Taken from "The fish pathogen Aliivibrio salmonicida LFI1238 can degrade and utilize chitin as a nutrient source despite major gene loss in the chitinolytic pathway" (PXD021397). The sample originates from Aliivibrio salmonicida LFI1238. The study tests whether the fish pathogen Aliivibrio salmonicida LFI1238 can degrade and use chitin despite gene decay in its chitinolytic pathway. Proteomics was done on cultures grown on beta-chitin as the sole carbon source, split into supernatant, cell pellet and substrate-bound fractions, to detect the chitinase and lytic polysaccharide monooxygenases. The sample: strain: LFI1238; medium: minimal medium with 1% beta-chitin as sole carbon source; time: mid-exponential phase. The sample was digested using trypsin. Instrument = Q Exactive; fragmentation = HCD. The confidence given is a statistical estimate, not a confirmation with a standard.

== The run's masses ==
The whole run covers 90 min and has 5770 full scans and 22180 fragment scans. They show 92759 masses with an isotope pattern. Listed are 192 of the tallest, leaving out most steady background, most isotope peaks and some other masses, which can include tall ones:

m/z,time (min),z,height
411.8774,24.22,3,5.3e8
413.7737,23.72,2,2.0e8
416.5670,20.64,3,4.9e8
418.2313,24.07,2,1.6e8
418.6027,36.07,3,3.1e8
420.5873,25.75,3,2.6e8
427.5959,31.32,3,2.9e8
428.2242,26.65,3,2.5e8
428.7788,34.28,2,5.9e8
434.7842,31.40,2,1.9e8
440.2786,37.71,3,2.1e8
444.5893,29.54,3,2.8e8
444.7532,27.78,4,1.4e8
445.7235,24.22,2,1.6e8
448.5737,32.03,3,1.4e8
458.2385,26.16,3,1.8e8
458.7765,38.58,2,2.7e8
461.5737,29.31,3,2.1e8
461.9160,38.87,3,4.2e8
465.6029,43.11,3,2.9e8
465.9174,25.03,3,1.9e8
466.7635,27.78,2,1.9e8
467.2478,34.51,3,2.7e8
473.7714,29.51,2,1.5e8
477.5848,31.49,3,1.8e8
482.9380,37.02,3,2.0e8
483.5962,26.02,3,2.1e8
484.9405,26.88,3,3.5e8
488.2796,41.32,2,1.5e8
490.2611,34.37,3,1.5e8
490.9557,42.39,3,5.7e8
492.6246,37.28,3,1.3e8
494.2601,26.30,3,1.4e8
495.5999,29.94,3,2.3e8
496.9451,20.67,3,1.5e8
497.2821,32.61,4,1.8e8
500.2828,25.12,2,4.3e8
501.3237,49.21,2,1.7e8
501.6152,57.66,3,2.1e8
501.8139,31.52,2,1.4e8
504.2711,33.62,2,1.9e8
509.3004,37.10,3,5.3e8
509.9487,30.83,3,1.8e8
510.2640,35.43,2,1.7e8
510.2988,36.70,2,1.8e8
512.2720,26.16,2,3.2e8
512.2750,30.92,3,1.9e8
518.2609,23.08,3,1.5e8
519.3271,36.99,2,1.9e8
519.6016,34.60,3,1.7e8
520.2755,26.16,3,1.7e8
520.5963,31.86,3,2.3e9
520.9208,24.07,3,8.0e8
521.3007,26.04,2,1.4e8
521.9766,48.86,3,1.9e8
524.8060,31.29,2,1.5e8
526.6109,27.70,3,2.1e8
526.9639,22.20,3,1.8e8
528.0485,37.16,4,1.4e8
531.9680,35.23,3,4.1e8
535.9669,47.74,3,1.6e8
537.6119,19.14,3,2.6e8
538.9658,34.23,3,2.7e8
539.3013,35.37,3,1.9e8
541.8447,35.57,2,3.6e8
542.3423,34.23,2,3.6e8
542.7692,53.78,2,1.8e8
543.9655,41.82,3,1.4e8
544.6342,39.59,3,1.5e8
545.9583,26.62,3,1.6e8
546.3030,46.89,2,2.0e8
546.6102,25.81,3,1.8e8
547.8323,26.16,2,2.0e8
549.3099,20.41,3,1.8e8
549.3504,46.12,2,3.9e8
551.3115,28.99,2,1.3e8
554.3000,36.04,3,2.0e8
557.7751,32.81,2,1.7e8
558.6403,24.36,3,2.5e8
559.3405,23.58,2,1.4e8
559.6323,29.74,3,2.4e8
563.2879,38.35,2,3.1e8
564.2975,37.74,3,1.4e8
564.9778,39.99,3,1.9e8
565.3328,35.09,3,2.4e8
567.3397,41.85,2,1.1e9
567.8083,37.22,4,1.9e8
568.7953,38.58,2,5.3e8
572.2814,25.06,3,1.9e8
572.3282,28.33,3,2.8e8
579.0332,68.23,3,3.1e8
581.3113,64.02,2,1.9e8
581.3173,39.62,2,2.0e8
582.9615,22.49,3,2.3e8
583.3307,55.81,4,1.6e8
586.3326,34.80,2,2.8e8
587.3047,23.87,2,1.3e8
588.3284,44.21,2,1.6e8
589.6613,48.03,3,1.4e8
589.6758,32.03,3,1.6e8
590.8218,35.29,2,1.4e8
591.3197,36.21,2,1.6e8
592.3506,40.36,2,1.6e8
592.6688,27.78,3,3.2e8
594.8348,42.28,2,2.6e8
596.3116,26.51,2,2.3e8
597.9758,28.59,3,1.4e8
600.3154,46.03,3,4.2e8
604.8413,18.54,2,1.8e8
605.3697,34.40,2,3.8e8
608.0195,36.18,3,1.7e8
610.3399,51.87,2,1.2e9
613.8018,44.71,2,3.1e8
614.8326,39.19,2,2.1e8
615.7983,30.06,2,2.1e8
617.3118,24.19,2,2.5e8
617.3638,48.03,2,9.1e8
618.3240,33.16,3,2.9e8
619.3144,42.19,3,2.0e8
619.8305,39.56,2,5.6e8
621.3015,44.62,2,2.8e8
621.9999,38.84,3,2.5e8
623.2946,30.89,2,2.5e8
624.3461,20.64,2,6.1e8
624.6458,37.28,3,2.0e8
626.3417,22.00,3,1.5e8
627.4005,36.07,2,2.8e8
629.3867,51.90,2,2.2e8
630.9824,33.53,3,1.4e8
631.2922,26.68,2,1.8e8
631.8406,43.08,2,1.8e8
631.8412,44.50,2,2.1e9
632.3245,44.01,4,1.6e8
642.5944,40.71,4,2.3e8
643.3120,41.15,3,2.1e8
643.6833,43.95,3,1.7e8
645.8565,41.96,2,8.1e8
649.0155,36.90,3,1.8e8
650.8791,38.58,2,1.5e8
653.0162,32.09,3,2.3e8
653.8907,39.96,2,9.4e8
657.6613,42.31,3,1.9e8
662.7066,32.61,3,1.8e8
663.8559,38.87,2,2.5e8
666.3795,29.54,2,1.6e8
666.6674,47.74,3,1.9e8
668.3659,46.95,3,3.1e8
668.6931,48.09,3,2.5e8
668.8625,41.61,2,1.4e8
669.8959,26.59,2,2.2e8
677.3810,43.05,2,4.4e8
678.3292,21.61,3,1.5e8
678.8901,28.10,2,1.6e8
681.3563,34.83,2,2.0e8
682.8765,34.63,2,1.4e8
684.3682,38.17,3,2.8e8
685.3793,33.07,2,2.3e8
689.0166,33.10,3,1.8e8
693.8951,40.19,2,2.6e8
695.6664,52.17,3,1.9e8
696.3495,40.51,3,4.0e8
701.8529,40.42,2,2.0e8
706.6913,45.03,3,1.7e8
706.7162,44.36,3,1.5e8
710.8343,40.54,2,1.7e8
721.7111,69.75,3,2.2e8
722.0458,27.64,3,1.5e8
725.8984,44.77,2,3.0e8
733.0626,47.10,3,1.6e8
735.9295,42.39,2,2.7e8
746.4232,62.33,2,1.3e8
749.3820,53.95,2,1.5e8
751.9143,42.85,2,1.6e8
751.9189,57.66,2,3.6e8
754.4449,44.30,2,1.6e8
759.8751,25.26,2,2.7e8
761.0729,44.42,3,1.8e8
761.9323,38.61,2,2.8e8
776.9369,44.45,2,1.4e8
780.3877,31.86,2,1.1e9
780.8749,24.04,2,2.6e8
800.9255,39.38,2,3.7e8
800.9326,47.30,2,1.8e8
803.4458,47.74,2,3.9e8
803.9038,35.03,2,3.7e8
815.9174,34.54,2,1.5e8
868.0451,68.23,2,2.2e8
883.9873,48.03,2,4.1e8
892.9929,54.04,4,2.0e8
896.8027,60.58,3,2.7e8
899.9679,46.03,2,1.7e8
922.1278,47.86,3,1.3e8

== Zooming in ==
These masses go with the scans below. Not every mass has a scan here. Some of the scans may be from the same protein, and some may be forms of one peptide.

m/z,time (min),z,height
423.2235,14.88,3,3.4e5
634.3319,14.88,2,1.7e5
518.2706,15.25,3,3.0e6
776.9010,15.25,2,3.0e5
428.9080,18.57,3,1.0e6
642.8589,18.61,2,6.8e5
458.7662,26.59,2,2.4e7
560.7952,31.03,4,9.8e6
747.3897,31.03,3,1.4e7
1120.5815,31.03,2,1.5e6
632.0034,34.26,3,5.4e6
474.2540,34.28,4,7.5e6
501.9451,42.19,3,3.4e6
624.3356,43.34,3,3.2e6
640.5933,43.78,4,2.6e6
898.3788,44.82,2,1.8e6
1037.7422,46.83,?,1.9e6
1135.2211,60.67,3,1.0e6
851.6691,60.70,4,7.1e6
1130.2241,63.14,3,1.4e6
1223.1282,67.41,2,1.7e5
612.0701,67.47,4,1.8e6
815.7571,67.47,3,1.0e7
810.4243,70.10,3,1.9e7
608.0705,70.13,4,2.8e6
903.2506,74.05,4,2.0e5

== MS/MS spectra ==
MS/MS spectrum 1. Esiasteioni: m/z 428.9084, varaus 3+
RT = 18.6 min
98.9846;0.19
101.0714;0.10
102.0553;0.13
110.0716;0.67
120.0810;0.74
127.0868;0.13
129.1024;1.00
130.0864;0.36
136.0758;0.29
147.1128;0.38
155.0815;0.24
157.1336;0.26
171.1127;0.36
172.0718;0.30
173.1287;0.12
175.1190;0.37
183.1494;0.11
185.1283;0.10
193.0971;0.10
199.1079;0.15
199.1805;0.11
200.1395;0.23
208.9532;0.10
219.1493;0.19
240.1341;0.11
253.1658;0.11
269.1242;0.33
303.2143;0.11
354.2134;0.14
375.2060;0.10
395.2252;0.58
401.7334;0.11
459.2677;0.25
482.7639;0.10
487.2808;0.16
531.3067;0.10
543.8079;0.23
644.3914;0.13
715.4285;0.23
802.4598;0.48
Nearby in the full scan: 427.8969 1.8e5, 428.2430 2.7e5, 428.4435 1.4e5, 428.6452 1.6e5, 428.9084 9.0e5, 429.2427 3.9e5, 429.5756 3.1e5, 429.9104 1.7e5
Peak identities:
m/z 147.1128: y1
m/z 375.2060: y3
m/z 531.3067: y4
m/z 644.3914: y5
m/z 715.4285: y6
m/z 802.4598: y7
m/z 401.7334: y7²⁺
m/z 543.8079: y10²⁺
m/z 395.2252: y11³⁺
m/z 199.1079: b2
m/z 129.1024: y1-H2O
m/z 130.0864: y1-NH3
m/z 171.1127: a2
m/z 269.1242: internal-PGN
Peptide: TPGNISAIRPMK
Estimated probability: 99%
Protein: Cell shape-determining protein MreB (mreB, B6EM87)

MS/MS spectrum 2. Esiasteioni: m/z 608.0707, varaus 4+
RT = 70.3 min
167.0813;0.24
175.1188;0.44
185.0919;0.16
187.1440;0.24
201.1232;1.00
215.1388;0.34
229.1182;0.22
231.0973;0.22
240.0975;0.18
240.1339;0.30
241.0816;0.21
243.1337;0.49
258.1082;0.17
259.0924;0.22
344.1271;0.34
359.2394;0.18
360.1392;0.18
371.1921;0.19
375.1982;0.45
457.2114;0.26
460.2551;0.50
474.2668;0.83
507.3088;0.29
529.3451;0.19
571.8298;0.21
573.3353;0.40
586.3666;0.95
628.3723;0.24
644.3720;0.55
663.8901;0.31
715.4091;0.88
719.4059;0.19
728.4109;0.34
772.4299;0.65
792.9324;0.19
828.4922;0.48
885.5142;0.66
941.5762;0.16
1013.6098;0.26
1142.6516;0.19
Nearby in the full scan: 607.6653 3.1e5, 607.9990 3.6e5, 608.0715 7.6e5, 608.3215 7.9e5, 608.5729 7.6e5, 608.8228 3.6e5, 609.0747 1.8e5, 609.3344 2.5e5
Peak identities:
m/z 175.1188: y1
m/z 375.1982: y3
m/z 474.2668: y4
m/z 573.3353: y5
m/z 644.3720: y6
m/z 772.4299: y7
m/z 885.5142: y8
m/z 1013.6098: y9
m/z 507.3088: y9²⁺
m/z 1142.6516: y10
m/z 571.8298: y10²⁺
m/z 628.3723: y11²⁺
m/z 663.8901: y12²⁺
m/z 728.4109: y13²⁺
m/z 792.9324: y14²⁺
m/z 719.4059: y13-H2O²⁺
m/z 344.1271: b3-H2O
m/z 457.2114: b4-H2O
m/z 187.1440: internal-TL-CO
m/z 215.1388: internal-TL
m/z 231.0973: internal-EE-CO
m/z 240.0975: internal-EQ-H2O
m/z 241.0816: internal-EE-H2O
m/z 243.1337: internal-LE
m/z 258.1082: internal-EQ
m/z 259.0924: internal-EE
m/z 371.1921: internal-LEQ
Peptide: EMTLEQLEEALEKLQAVVAER
Estimated probability: 99%
Protein: DNA-binding protein (VSAL_I2145, B6EIG2)

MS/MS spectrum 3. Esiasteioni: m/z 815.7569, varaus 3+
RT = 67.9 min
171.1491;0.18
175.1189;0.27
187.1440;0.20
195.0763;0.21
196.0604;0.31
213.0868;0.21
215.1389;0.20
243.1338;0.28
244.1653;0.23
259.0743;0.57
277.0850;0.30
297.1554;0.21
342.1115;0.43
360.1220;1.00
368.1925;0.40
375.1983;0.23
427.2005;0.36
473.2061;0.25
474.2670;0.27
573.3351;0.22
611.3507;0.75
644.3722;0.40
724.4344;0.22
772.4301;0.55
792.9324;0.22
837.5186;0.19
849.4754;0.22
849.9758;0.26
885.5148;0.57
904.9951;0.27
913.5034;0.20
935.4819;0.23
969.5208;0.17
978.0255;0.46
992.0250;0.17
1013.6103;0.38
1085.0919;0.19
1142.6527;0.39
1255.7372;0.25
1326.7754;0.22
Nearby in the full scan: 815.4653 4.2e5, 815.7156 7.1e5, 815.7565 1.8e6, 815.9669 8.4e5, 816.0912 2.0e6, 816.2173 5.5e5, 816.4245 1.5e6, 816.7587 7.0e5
Against scan 2, the neutral mass is about 16.00 Da heavier. Shared peaks include scan 2's y4, y5, y6, y7, y8, y9, y10 and y14²⁺.
Peak identities:
m/z 175.1189: y1
m/z 375.1983: y3
m/z 474.2670: y4
m/z 573.3351: y5
m/z 644.3722: y6
m/z 772.4301: y7
m/z 885.5148: y8
m/z 1013.6103: y9
m/z 1142.6527: y10
m/z 1255.7372: y11
m/z 1326.7754: y12
m/z 792.9324: y14²⁺
m/z 849.4754: y15²⁺
m/z 913.5034: y16²⁺
m/z 978.0255: y17²⁺
m/z 1085.0919: y19²⁺
m/z 277.0850: b2
m/z 904.9951: y16-NH3²⁺
m/z 969.5208: y17-NH3²⁺
m/z 213.0868: b2-CH4SO
m/z 259.0743: b2-H2O
m/z 360.1220: b3-H2O
m/z 473.2061: b4-H2O
m/z 187.1440: internal-TL-CO
m/z 215.1389: internal-TL
m/z 243.1338: internal-LE
m/z 849.9758: y15²⁺ 13C
Peptide: EM[Oxidation]TLEQLEEALEKLQAVVAER
Estimated probability: 99%
Protein: DNA-binding protein (VSAL_I2145, B6EIG2)

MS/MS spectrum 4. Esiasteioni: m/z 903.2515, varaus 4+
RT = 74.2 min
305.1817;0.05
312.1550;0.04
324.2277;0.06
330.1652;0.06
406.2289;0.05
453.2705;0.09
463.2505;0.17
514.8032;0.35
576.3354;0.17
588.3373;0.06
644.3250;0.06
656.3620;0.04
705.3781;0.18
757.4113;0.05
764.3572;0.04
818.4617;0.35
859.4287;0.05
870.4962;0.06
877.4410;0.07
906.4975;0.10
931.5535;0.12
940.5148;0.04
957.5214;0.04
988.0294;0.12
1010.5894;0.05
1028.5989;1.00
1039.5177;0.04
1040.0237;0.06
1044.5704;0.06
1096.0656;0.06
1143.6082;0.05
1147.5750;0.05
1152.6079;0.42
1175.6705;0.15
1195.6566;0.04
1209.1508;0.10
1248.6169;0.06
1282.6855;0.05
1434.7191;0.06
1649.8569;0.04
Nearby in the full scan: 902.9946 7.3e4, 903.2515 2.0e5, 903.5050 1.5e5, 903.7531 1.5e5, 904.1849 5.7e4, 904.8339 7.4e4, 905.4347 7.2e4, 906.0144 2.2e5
Peak identities: none made
Peptide: no reliable match

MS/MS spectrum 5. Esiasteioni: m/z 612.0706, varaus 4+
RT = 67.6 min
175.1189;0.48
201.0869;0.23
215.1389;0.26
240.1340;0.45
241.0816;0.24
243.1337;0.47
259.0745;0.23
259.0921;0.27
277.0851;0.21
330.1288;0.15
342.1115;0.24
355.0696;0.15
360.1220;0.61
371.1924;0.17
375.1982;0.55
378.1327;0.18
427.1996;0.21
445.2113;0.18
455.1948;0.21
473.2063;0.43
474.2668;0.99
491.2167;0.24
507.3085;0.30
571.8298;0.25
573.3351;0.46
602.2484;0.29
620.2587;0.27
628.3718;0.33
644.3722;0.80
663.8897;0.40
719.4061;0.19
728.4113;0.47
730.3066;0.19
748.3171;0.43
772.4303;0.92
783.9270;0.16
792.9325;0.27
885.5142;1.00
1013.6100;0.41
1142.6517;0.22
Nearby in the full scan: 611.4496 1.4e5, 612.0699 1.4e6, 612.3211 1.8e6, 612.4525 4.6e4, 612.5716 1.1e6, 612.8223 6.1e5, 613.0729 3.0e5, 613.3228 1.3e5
The same neutral mass as scan 3, at another charge and at about the same time. The peaks in common include scan 3's y4, y5, y6, y7, y8, y9, y10 and y14²⁺.
Peak identities:
m/z 175.1189: y1
m/z 375.1982: y3
m/z 474.2668: y4
m/z 573.3351: y5
m/z 644.3722: y6
m/z 772.4303: y7
m/z 885.5142: y8
m/z 1013.6100: y9
m/z 507.3085: y9²⁺
m/z 1142.6517: y10
m/z 571.8298: y10²⁺
m/z 628.3718: y11²⁺
m/z 663.8897: y12²⁺
m/z 728.4113: y13²⁺
m/z 792.9325: y14²⁺
m/z 277.0851: b2
m/z 378.1327: b3
m/z 491.2167: b4
m/z 620.2587: b5
m/z 748.3171: b6
m/z 719.4061: y13-H2O²⁺
m/z 783.9270: y14-H2O²⁺
m/z 259.0745: b2-H2O
m/z 360.1220: b3-H2O
m/z 473.2063: b4-H2O
m/z 602.2484: b5-H2O
m/z 730.3066: b6-H2O
m/z 201.0869: internal-EA
m/z 215.1389: internal-TL
m/z 241.0816: internal-EE-H2O
m/z 243.1337: internal-LE
m/z 259.0921: internal-EE
m/z 330.1288: internal-EEA
m/z 371.1924: internal-LEQ
Peptide: EM[Oxidation]TLEQLEEALEKLQAVVAER
Estimated probability: 99%
Protein: DNA-binding protein (VSAL_I2145, B6EIG2)

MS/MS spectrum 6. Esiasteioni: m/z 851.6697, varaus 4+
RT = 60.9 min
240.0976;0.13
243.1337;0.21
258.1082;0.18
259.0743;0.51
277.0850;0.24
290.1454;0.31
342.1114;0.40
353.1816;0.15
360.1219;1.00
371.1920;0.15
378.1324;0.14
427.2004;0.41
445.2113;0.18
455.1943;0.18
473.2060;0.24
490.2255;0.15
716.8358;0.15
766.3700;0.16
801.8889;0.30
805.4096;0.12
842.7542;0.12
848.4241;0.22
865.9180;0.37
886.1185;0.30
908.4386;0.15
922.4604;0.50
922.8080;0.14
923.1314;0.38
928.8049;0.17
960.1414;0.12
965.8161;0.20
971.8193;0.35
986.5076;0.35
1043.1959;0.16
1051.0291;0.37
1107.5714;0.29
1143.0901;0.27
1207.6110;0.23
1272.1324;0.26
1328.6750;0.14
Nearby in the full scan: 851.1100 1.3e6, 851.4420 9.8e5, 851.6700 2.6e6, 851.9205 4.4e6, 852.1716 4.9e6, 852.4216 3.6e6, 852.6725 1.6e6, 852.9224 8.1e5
Relative to scan 5, the neutral mass is about 958.40 Da heavier. The peaks in common include that scan's b2 and b3. Shifted by that mass, divided by the ion's charge: scan 5's y10²⁺ to 1051.0291 (y18²⁺ here), y11²⁺ to 1107.5714 (y19²⁺ here), y12²⁺ to 1143.0901 (y20²⁺ here), y13²⁺ to 1207.6110 (y21²⁺ here), y14²⁺ to 1272.1324 (y22²⁺ here).
Peak identities:
m/z 290.1454: y2
m/z 490.2255: y4
m/z 716.8358: y12²⁺
m/z 766.3700: y13²⁺
m/z 801.8889: y14²⁺
m/z 865.9180: y15²⁺
m/z 922.4604: y16²⁺
m/z 1051.0291: y18²⁺
m/z 1107.5714: y19²⁺
m/z 1143.0901: y20²⁺
m/z 1207.6110: y21²⁺
m/z 805.4096: y21³⁺
m/z 1272.1324: y22²⁺
m/z 848.4241: y22³⁺
m/z 1328.6750: y23²⁺
m/z 886.1185: y23³⁺
m/z 928.8049: y24³⁺
m/z 971.8193: y25³⁺
m/z 1043.1959: y27³⁺
m/z 277.0850: b2
m/z 378.1324: b3
m/z 986.5076: b17²⁺
m/z 259.0743: b2-H2O
m/z 360.1219: b3-H2O
m/z 473.2060: b4-H2O
m/z 240.0976: internal-EQ-H2O
m/z 243.1337: internal-LE
m/z 258.1082: internal-EQ
m/z 353.1816: internal-LEQ-H2O
m/z 371.1920: internal-LEQ
Peptide: EM[Oxidation]TLEQLEEALEKLQAVVAERQETEAEDR
Estimated probability: 99%
Protein: DNA-binding protein (VSAL_I2145, B6EIG2)

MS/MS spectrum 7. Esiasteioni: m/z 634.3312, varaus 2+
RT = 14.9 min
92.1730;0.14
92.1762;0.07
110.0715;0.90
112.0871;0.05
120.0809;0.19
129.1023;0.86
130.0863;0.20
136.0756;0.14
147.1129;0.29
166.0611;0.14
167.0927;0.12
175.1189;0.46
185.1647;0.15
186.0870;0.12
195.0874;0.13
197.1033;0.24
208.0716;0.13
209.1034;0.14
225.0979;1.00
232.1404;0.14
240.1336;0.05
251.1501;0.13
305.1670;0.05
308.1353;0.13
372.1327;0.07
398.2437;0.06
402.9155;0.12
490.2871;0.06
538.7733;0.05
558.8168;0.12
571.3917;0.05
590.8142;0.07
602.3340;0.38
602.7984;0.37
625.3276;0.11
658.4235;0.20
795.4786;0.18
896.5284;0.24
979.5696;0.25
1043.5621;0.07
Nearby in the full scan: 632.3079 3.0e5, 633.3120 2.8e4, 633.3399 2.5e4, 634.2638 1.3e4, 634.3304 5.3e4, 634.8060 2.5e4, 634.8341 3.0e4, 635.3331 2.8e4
Peak identities:
m/z 175.1189: y1
m/z 232.1404: y2
m/z 571.3917: y5
m/z 658.4235: y6
m/z 795.4786: y7
m/z 398.2437: y7²⁺
m/z 896.5284: y8
m/z 1043.5621: y9
m/z 590.8142: y10²⁺
m/z 225.0979: b2
m/z 372.1327: b3
m/z 979.5696: y9-CH4SO
m/z 558.8168: y10-CH4SO²⁺
m/z 308.1353: b3-CH4SO
m/z 197.1033: a2
m/z 602.3340: parent-CH4SO²⁺
m/z 625.3276: parent-H2O²⁺
m/z 110.0715: imm(H)
m/z 112.0871: imm(R-NH3)
Peptide: SHM[Oxidation]THSILLGR
Estimated probability: 99%
Protein: Lipoprotein (VSAL_I1883, B6EGI8)

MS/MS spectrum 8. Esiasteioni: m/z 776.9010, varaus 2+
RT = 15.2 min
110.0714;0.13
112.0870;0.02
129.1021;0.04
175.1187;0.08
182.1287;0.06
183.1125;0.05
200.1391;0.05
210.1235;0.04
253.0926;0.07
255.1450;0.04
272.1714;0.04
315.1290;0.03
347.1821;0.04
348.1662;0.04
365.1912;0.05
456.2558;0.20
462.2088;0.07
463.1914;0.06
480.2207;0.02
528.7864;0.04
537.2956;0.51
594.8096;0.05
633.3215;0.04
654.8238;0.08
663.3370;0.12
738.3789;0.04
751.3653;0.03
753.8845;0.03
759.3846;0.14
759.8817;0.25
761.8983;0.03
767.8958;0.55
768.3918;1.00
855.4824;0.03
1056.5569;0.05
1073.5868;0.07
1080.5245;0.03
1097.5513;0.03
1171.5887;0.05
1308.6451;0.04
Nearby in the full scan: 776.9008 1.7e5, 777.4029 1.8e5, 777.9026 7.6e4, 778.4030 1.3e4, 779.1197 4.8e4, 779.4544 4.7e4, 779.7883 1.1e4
Peak identities:
m/z 175.1187: y1
m/z 272.1714: y2
m/z 456.2558: y4
m/z 1073.5868: y9
m/z 537.2956: y9²⁺
m/z 594.8096: y10²⁺
m/z 663.3370: y11²⁺
m/z 365.1912: b3
m/z 480.2207: b4
m/z 1097.5513: b9
m/z 255.1450: y2-NH3
m/z 855.4824: y7-NH3
m/z 1056.5569: y9-NH3
m/z 528.7864: y9-NH3²⁺
m/z 1171.5887: y10-NH3
m/z 1308.6451: y11-NH3
m/z 654.8238: y11-NH3²⁺
m/z 210.1235: b2-H2O
m/z 347.1821: b3-H2O
m/z 348.1662: b3-NH3
m/z 462.2088: b4-H2O
m/z 463.1914: b4-NH3
m/z 1080.5245: b9-NH3
m/z 200.1391: a2
m/z 767.8958: parent-H2O²⁺
m/z 768.3918: parent-NH3²⁺
m/z 253.0926: internal-HD
m/z 110.0714: imm(H)
m/z 112.0870: imm(R-NH3)
Peptide: QVHDNSFLRPSPR
Estimated probability: 99%
Protein: Cell shape-determining protein MreB (mreB, B6EM87)

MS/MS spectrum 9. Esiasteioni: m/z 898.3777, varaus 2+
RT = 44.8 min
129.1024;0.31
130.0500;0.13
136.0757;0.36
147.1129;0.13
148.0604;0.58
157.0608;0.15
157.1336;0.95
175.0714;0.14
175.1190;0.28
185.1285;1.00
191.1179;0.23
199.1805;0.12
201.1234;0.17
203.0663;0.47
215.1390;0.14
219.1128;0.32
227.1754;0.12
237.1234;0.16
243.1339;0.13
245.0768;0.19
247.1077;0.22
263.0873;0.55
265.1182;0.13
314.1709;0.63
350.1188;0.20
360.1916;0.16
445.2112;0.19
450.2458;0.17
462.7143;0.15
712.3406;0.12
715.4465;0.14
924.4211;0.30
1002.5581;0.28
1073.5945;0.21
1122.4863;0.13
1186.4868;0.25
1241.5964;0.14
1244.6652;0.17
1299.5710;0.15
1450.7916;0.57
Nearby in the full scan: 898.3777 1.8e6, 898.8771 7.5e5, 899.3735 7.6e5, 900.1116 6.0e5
Peak identities:
m/z 148.0604: y1
m/z 263.0873: y2
m/z 350.1188: y3
m/z 185.1285: b2
m/z 314.1709: b3
m/z 445.2112: b4
m/z 1186.4868: b11
m/z 1299.5710: b12
m/z 130.0500: y1-H2O
m/z 245.0768: y2-H2O
m/z 1122.4863: b11-CH4SO
m/z 157.1336: a2
m/z 175.0714: internal-SD-CO
m/z 203.0663: internal-SD
m/z 215.1390: internal-LE-CO
m/z 243.1339: internal-LE
Peptide: ALEMIDM[Oxidation]HGGDLFSDE
Estimated probability: 98%
Protein: Cell shape-determining protein MreB (mreB, B6EM87)

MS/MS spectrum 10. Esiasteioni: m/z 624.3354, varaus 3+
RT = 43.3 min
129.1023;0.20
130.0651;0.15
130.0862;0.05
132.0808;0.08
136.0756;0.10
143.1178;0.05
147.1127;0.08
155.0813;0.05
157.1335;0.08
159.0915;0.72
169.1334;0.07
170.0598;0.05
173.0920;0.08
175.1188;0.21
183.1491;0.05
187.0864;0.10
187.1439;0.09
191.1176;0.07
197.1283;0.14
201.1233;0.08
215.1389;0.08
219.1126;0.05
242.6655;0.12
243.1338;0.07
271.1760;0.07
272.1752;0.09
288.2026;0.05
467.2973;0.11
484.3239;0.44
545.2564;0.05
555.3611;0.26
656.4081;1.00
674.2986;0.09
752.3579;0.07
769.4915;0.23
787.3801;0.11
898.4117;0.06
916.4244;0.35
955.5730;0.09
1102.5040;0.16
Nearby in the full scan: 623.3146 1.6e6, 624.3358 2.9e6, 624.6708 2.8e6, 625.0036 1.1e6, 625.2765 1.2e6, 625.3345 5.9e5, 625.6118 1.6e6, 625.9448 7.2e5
Peak identities:
m/z 175.1188: y1
m/z 288.2026: y2
m/z 484.3239: y4
m/z 242.6655: y4²⁺
m/z 555.3611: y5
m/z 656.4081: y6
m/z 769.4915: y7
m/z 955.5730: y8
m/z 545.2564: b5
m/z 674.2986: b6
m/z 787.3801: b7
m/z 916.4244: b8
m/z 1102.5040: b9
m/z 271.1760: y2-NH3
m/z 467.2973: y4-NH3
m/z 898.4117: b8-H2O
m/z 155.0813: internal-TA-H2O
m/z 169.1334: internal-PV-CO
m/z 173.0920: internal-TA
m/z 187.1439: internal-IT-CO
m/z 197.1283: internal-PV
m/z 215.1389: internal-IT
m/z 243.1338: internal-EL
m/z 159.0915: imm(W)
Peptide: KAETDELEWITAPVIR
Estimated probability: 99%
Protein: Lipoprotein (VSAL_I1883, B6EGI8)

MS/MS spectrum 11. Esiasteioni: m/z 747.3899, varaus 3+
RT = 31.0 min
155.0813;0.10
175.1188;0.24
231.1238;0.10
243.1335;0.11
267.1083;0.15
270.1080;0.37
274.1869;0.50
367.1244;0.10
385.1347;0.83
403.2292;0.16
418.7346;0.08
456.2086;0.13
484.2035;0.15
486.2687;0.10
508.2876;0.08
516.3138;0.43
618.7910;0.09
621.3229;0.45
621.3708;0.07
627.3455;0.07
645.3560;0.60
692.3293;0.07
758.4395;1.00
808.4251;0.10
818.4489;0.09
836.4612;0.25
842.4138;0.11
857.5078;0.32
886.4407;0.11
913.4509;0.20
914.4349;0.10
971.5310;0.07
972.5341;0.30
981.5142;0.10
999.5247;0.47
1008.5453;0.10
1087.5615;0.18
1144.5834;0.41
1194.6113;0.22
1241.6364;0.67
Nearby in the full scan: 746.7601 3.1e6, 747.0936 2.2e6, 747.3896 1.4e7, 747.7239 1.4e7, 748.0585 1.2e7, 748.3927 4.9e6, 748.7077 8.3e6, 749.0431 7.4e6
Peak identities:
m/z 175.1188: y1
m/z 274.1869: y2
m/z 403.2292: y3
m/z 516.3138: y4
m/z 645.3560: y5
m/z 758.4395: y6
m/z 857.5078: y7
m/z 972.5341: y8
m/z 1087.5615: y9
m/z 1144.5834: y10
m/z 1241.6364: y11
m/z 621.3229: y11²⁺
m/z 508.2876: b4
m/z 621.3708: b5
m/z 836.4612: b8
m/z 418.7346: b8²⁺
m/z 999.5247: b9
m/z 692.3293: b13²⁺
m/z 627.3455: y5-H2O
m/z 818.4489: b8-H2O
m/z 981.5142: b9-H2O
m/z 971.5310: a9
m/z 155.0813: internal-PG
m/z 243.1335: internal-EI
m/z 267.1083: internal-HE
m/z 270.1080: internal-PGD
m/z 385.1347: internal-PGDD
m/z 484.2035: internal-PGDDV
Peptide: IKHEIGSAYPGDDVLEIEVR
Estimated probability: 99%
Protein: Cell shape-determining protein MreB (mreB, B6EM87)

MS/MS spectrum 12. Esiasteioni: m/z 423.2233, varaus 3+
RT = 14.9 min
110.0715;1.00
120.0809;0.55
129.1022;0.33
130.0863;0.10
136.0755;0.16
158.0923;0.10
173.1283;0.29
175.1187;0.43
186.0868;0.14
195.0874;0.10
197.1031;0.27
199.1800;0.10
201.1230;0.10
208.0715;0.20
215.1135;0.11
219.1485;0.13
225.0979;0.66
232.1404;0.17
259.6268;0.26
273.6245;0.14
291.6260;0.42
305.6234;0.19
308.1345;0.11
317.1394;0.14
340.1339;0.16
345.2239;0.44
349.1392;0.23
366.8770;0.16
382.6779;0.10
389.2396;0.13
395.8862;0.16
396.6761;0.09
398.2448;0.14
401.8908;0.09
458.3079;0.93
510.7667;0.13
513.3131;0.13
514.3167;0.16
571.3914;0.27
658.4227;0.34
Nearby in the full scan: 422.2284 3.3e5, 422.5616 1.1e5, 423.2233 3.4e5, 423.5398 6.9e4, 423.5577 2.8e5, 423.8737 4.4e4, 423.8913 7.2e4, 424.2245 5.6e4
Same neutral mass as scan 7, at another charge and at about the same time. The peaks in common include scan 7's b2, y1, y2, y5, y6 and y7²⁺.
Peak identities:
m/z 175.1187: y1
m/z 232.1404: y2
m/z 345.2239: y3
m/z 458.3079: y4
m/z 571.3914: y5
m/z 658.4227: y6
m/z 398.2448: y7²⁺
m/z 225.0979: b2
m/z 305.6234: b5²⁺
m/z 349.1392: b6²⁺
m/z 158.0923: y1-NH3
m/z 215.1135: y2-NH3
m/z 389.2396: y7-H2O²⁺
m/z 308.1345: b3-CH4SO
m/z 340.1339: b6-H2O²⁺
m/z 396.6761: b7-H2O²⁺
m/z 197.1031: a2
m/z 401.8908: parent-CH4SO³⁺
m/z 173.1283: internal-SI-CO
m/z 201.1230: internal-SI
m/z 110.0715: imm(H)
Peptide: SHM[Oxidation]THSILLGR
Estimated probability: 99%
Protein: Lipoprotein (VSAL_I1883, B6EGI8)

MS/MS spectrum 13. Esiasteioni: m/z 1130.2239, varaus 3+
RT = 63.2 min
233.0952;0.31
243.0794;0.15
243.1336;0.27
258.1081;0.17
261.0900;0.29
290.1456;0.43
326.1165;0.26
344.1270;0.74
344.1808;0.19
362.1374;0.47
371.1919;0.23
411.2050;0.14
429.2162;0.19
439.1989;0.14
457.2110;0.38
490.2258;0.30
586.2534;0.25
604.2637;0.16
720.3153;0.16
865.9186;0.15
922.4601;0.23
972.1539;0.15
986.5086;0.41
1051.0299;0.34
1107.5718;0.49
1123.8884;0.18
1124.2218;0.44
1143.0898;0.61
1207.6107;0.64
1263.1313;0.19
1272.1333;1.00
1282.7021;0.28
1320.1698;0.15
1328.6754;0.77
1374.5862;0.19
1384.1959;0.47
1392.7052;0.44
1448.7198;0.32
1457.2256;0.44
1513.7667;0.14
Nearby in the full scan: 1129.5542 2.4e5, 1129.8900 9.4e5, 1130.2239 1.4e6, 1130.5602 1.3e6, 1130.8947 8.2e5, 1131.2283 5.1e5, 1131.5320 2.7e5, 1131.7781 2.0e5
Peak identities:
m/z 290.1456: y2
m/z 490.2258: y4
m/z 720.3153: y6
m/z 865.9186: y15²⁺
m/z 922.4601: y16²⁺
m/z 986.5086: y17²⁺
m/z 1051.0299: y18²⁺
m/z 1107.5718: y19²⁺
m/z 1143.0898: y20²⁺
m/z 1207.6107: y21²⁺
m/z 1272.1333: y22²⁺
m/z 1328.6754: y23²⁺
m/z 1392.7052: y24²⁺
m/z 1457.2256: y25²⁺
m/z 1513.7667: y26²⁺
m/z 261.0900: b2
m/z 362.1374: b3
m/z 604.2637: b5
m/z 1263.1313: y22-H2O²⁺
m/z 1320.1698: y23-NH3²⁺
m/z 1384.1959: y24-NH3²⁺
m/z 1448.7198: y25-NH3²⁺
m/z 243.0794: b2-H2O
m/z 344.1270: b3-H2O
m/z 457.2110: b4-H2O
m/z 586.2534: b5-H2O
m/z 233.0952: a2
m/z 1123.8884: parent-H2O³⁺
m/z 1124.2218: parent-NH3³⁺
m/z 243.1336: internal-LE
m/z 258.1081: internal-EQ
m/z 344.1808: internal-TLE
m/z 371.1919: internal-LEQ
Peptide: EMTLEQLEEALEKLQAVVAERQETEAEDR via the M+1 peak
Estimated probability: 99%
Protein: DNA-binding protein (VSAL_I2145, B6EIG2)

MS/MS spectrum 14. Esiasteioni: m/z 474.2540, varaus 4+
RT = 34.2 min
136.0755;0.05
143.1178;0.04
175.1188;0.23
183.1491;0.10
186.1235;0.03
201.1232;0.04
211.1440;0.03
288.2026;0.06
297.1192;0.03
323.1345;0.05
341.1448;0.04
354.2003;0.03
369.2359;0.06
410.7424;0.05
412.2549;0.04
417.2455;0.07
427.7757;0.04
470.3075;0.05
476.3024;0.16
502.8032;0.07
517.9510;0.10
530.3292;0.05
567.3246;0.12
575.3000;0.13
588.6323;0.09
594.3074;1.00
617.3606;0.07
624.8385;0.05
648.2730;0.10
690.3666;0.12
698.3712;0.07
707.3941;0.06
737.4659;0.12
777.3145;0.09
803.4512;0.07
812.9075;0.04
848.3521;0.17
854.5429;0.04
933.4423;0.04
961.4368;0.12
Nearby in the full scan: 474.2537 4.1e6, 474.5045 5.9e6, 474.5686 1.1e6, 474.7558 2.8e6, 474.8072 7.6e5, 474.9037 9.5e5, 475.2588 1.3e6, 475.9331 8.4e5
Peak identities:
m/z 175.1188: y1
m/z 707.3941: y5
m/z 354.2003: y5²⁺
m/z 410.7424: y6²⁺
m/z 502.8032: y8²⁺
m/z 567.3246: y9²⁺
m/z 624.8385: y10²⁺
m/z 698.3712: y11²⁺
m/z 517.9510: y12³⁺
m/z 575.3000: y14³⁺
m/z 961.4368: b9
m/z 594.3074: b11²⁺
m/z 690.3666: y5-NH3
m/z 803.4512: y6-NH3
m/z 143.1178: a2
m/z 933.4423: a9
m/z 412.2549: internal-AIIN
m/z 136.0755: imm(Y)
Peptide: IGGDRFDEAIINYVRR
Estimated probability: 99%
Protein: Cell shape-determining protein MreB (mreB, B6EM87)

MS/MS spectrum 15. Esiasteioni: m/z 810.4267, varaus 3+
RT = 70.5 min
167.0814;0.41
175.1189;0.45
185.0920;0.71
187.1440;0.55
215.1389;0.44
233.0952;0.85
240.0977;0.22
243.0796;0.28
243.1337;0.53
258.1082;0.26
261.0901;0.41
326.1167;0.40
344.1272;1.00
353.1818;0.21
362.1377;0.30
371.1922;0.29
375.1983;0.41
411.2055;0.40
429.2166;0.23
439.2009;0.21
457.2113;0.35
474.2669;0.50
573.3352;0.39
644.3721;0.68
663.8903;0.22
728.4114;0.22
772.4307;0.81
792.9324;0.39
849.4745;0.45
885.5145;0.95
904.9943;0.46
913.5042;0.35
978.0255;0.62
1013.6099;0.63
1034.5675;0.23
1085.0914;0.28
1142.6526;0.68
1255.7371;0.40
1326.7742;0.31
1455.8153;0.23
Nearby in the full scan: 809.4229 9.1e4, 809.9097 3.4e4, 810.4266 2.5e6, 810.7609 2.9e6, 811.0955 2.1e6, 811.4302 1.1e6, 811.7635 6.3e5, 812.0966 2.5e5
The same neutral mass as scan 2, at another charge and at about the same time. Shared peaks include scan 2's y6, y7, y8, y9, y10, y12²⁺, y13²⁺ and y14²⁺.
Peak identities:
m/z 175.1189: y1
m/z 375.1983: y3
m/z 474.2669: y4
m/z 573.3352: y5
m/z 644.3721: y6
m/z 772.4307: y7
m/z 885.5145: y8
m/z 1013.6099: y9
m/z 1142.6526: y10
m/z 1255.7371: y11
m/z 1326.7742: y12
m/z 663.8903: y12²⁺
m/z 1455.8153: y13
m/z 728.4114: y13²⁺
m/z 792.9324: y14²⁺
m/z 849.4745: y15²⁺
m/z 913.5042: y16²⁺
m/z 978.0255: y17²⁺
m/z 1034.5675: y18²⁺
m/z 1085.0914: y19²⁺
m/z 261.0901: b2
m/z 362.1377: b3
m/z 904.9943: y16-NH3²⁺
m/z 243.0796: b2-H2O
m/z 344.1272: b3-H2O
m/z 457.2113: b4-H2O
m/z 233.0952: a2
m/z 187.1440: internal-TL-CO
m/z 215.1389: internal-TL
m/z 240.0977: internal-EQ-H2O
m/z 243.1337: internal-LE
m/z 258.1082: internal-EQ
m/z 353.1818: internal-LEQ-H2O
m/z 371.1922: internal-LEQ
Peptide: EMTLEQLEEALEKLQAVVAER
Estimated probability: 99%
Protein: DNA-binding protein (VSAL_I2145, B6EIG2)

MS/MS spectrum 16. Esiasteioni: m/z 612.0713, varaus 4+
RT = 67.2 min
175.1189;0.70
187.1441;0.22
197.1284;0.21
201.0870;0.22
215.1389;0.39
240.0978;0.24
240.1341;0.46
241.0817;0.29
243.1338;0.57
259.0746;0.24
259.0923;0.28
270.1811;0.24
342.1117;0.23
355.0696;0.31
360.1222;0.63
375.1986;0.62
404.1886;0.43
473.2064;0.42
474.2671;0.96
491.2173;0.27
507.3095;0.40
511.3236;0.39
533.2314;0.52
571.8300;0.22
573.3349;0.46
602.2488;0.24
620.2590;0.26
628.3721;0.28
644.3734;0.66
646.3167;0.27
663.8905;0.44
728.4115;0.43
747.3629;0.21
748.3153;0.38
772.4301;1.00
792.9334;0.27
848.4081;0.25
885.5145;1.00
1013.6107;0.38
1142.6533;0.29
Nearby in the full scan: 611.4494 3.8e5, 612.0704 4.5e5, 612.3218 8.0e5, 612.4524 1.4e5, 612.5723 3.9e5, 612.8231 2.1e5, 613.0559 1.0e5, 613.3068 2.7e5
Same precursor as scan 5 and at about the same time. The peaks in common include that scan's y9, y9²⁺, y10, y10²⁺, y11²⁺, y12²⁺, y13²⁺ and y14²⁺.
Peak identities:
m/z 175.1189: y1
m/z 375.1986: y3
m/z 474.2671: y4
m/z 573.3349: y5
m/z 644.3734: y6
m/z 772.4301: y7
m/z 885.5145: y8
m/z 1013.6107: y9
m/z 507.3095: y9²⁺
m/z 1142.6533: y10
m/z 571.8300: y10²⁺
m/z 628.3721: y11²⁺
m/z 663.8905: y12²⁺
m/z 728.4115: y13²⁺
m/z 792.9334: y14²⁺
m/z 491.2173: b4
m/z 620.2590: b5
m/z 748.3153: b6
m/z 259.0746: b2-H2O
m/z 360.1222: b3-H2O
m/z 473.2064: b4-H2O
m/z 602.2488: b5-H2O
m/z 187.1441: internal-TL-CO
m/z 197.1284: internal-TL-H2O
m/z 201.0870: internal-EA
m/z 215.1389: internal-TL
m/z 241.0817: internal-EE-H2O
m/z 243.1338: internal-LE
m/z 259.0923: internal-EE
m/z 270.1811: internal-AVV
Peptide: EM[Oxidation]TLEQLEEALEKLQAVVAER
Estimated probability: 99%
Protein: DNA-binding protein (VSAL_I2145, B6EIG2)

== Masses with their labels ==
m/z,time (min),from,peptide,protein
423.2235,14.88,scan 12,SHM[Oxidation]THSILLGR,Lipoprotein (B6EGI8)
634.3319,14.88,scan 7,SHM[Oxidation]THSILLGR,Lipoprotein (B6EGI8)
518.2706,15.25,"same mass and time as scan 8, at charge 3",QVHDNSFLRPSPR,mreB
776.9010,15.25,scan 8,QVHDNSFLRPSPR,mreB
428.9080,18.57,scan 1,TPGNISAIRPMK,mreB
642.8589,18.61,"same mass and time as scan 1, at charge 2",TPGNISAIRPMK,mreB
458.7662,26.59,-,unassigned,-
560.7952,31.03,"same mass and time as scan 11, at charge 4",IKHEIGSAYPGDDVLEIEVR,mreB
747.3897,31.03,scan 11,IKHEIGSAYPGDDVLEIEVR,mreB
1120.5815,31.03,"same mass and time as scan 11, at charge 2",IKHEIGSAYPGDDVLEIEVR,mreB
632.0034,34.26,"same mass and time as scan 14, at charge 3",IGGDRFDEAIINYVRR,mreB
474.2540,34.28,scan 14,IGGDRFDEAIINYVRR,mreB
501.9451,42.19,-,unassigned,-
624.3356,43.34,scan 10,KAETDELEWITAPVIR,Lipoprotein (B6EGI8)
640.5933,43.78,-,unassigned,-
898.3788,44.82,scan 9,ALEMIDM[Oxidation]HGGDLFSDE,mreB
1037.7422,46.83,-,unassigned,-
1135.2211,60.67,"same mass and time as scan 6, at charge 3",EM[Oxidation]TLEQLEEALEKLQAVVAERQETEAEDR,DNA-binding protein (B6EIG2)
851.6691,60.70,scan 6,EM[Oxidation]TLEQLEEALEKLQAVVAERQETEAEDR,DNA-binding protein (B6EIG2)
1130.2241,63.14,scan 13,EMTLEQLEEALEKLQAVVAERQETEAEDR via the M+1 peak,DNA-binding protein (B6EIG2)
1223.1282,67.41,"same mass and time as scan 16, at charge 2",EM[Oxidation]TLEQLEEALEKLQAVVAER,DNA-binding protein (B6EIG2)
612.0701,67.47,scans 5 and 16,EM[Oxidation]TLEQLEEALEKLQAVVAER,DNA-binding protein (B6EIG2)
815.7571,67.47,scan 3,EM[Oxidation]TLEQLEEALEKLQAVVAER,DNA-binding protein (B6EIG2)
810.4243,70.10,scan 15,EMTLEQLEEALEKLQAVVAER,DNA-binding protein (B6EIG2)
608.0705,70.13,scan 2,EMTLEQLEEALEKLQAVVAER,DNA-binding protein (B6EIG2)
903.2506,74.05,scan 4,unassigned,-

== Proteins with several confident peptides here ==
- Scans 1, 8, 9, 11 and 14: 5 peptides of Cell shape-determining protein MreB (mreB, B6EM87). These scans cover residues 66-77, 97-109, 189-204, 218-237 and 332-347 of its 347 residues.
- Scans 2, 3, 5, 6, 13, 15 and 16: 2 peptides of DNA-binding protein (VSAL_I2145, B6EIG2). These scans cover residues 23-51 of its 137 residues.
- Scans 7, 10 and 12: 2 peptides of Lipoprotein (VSAL_I1883, B6EGI8). These scans cover residues 172-187 and 226-236 of its 256 residues.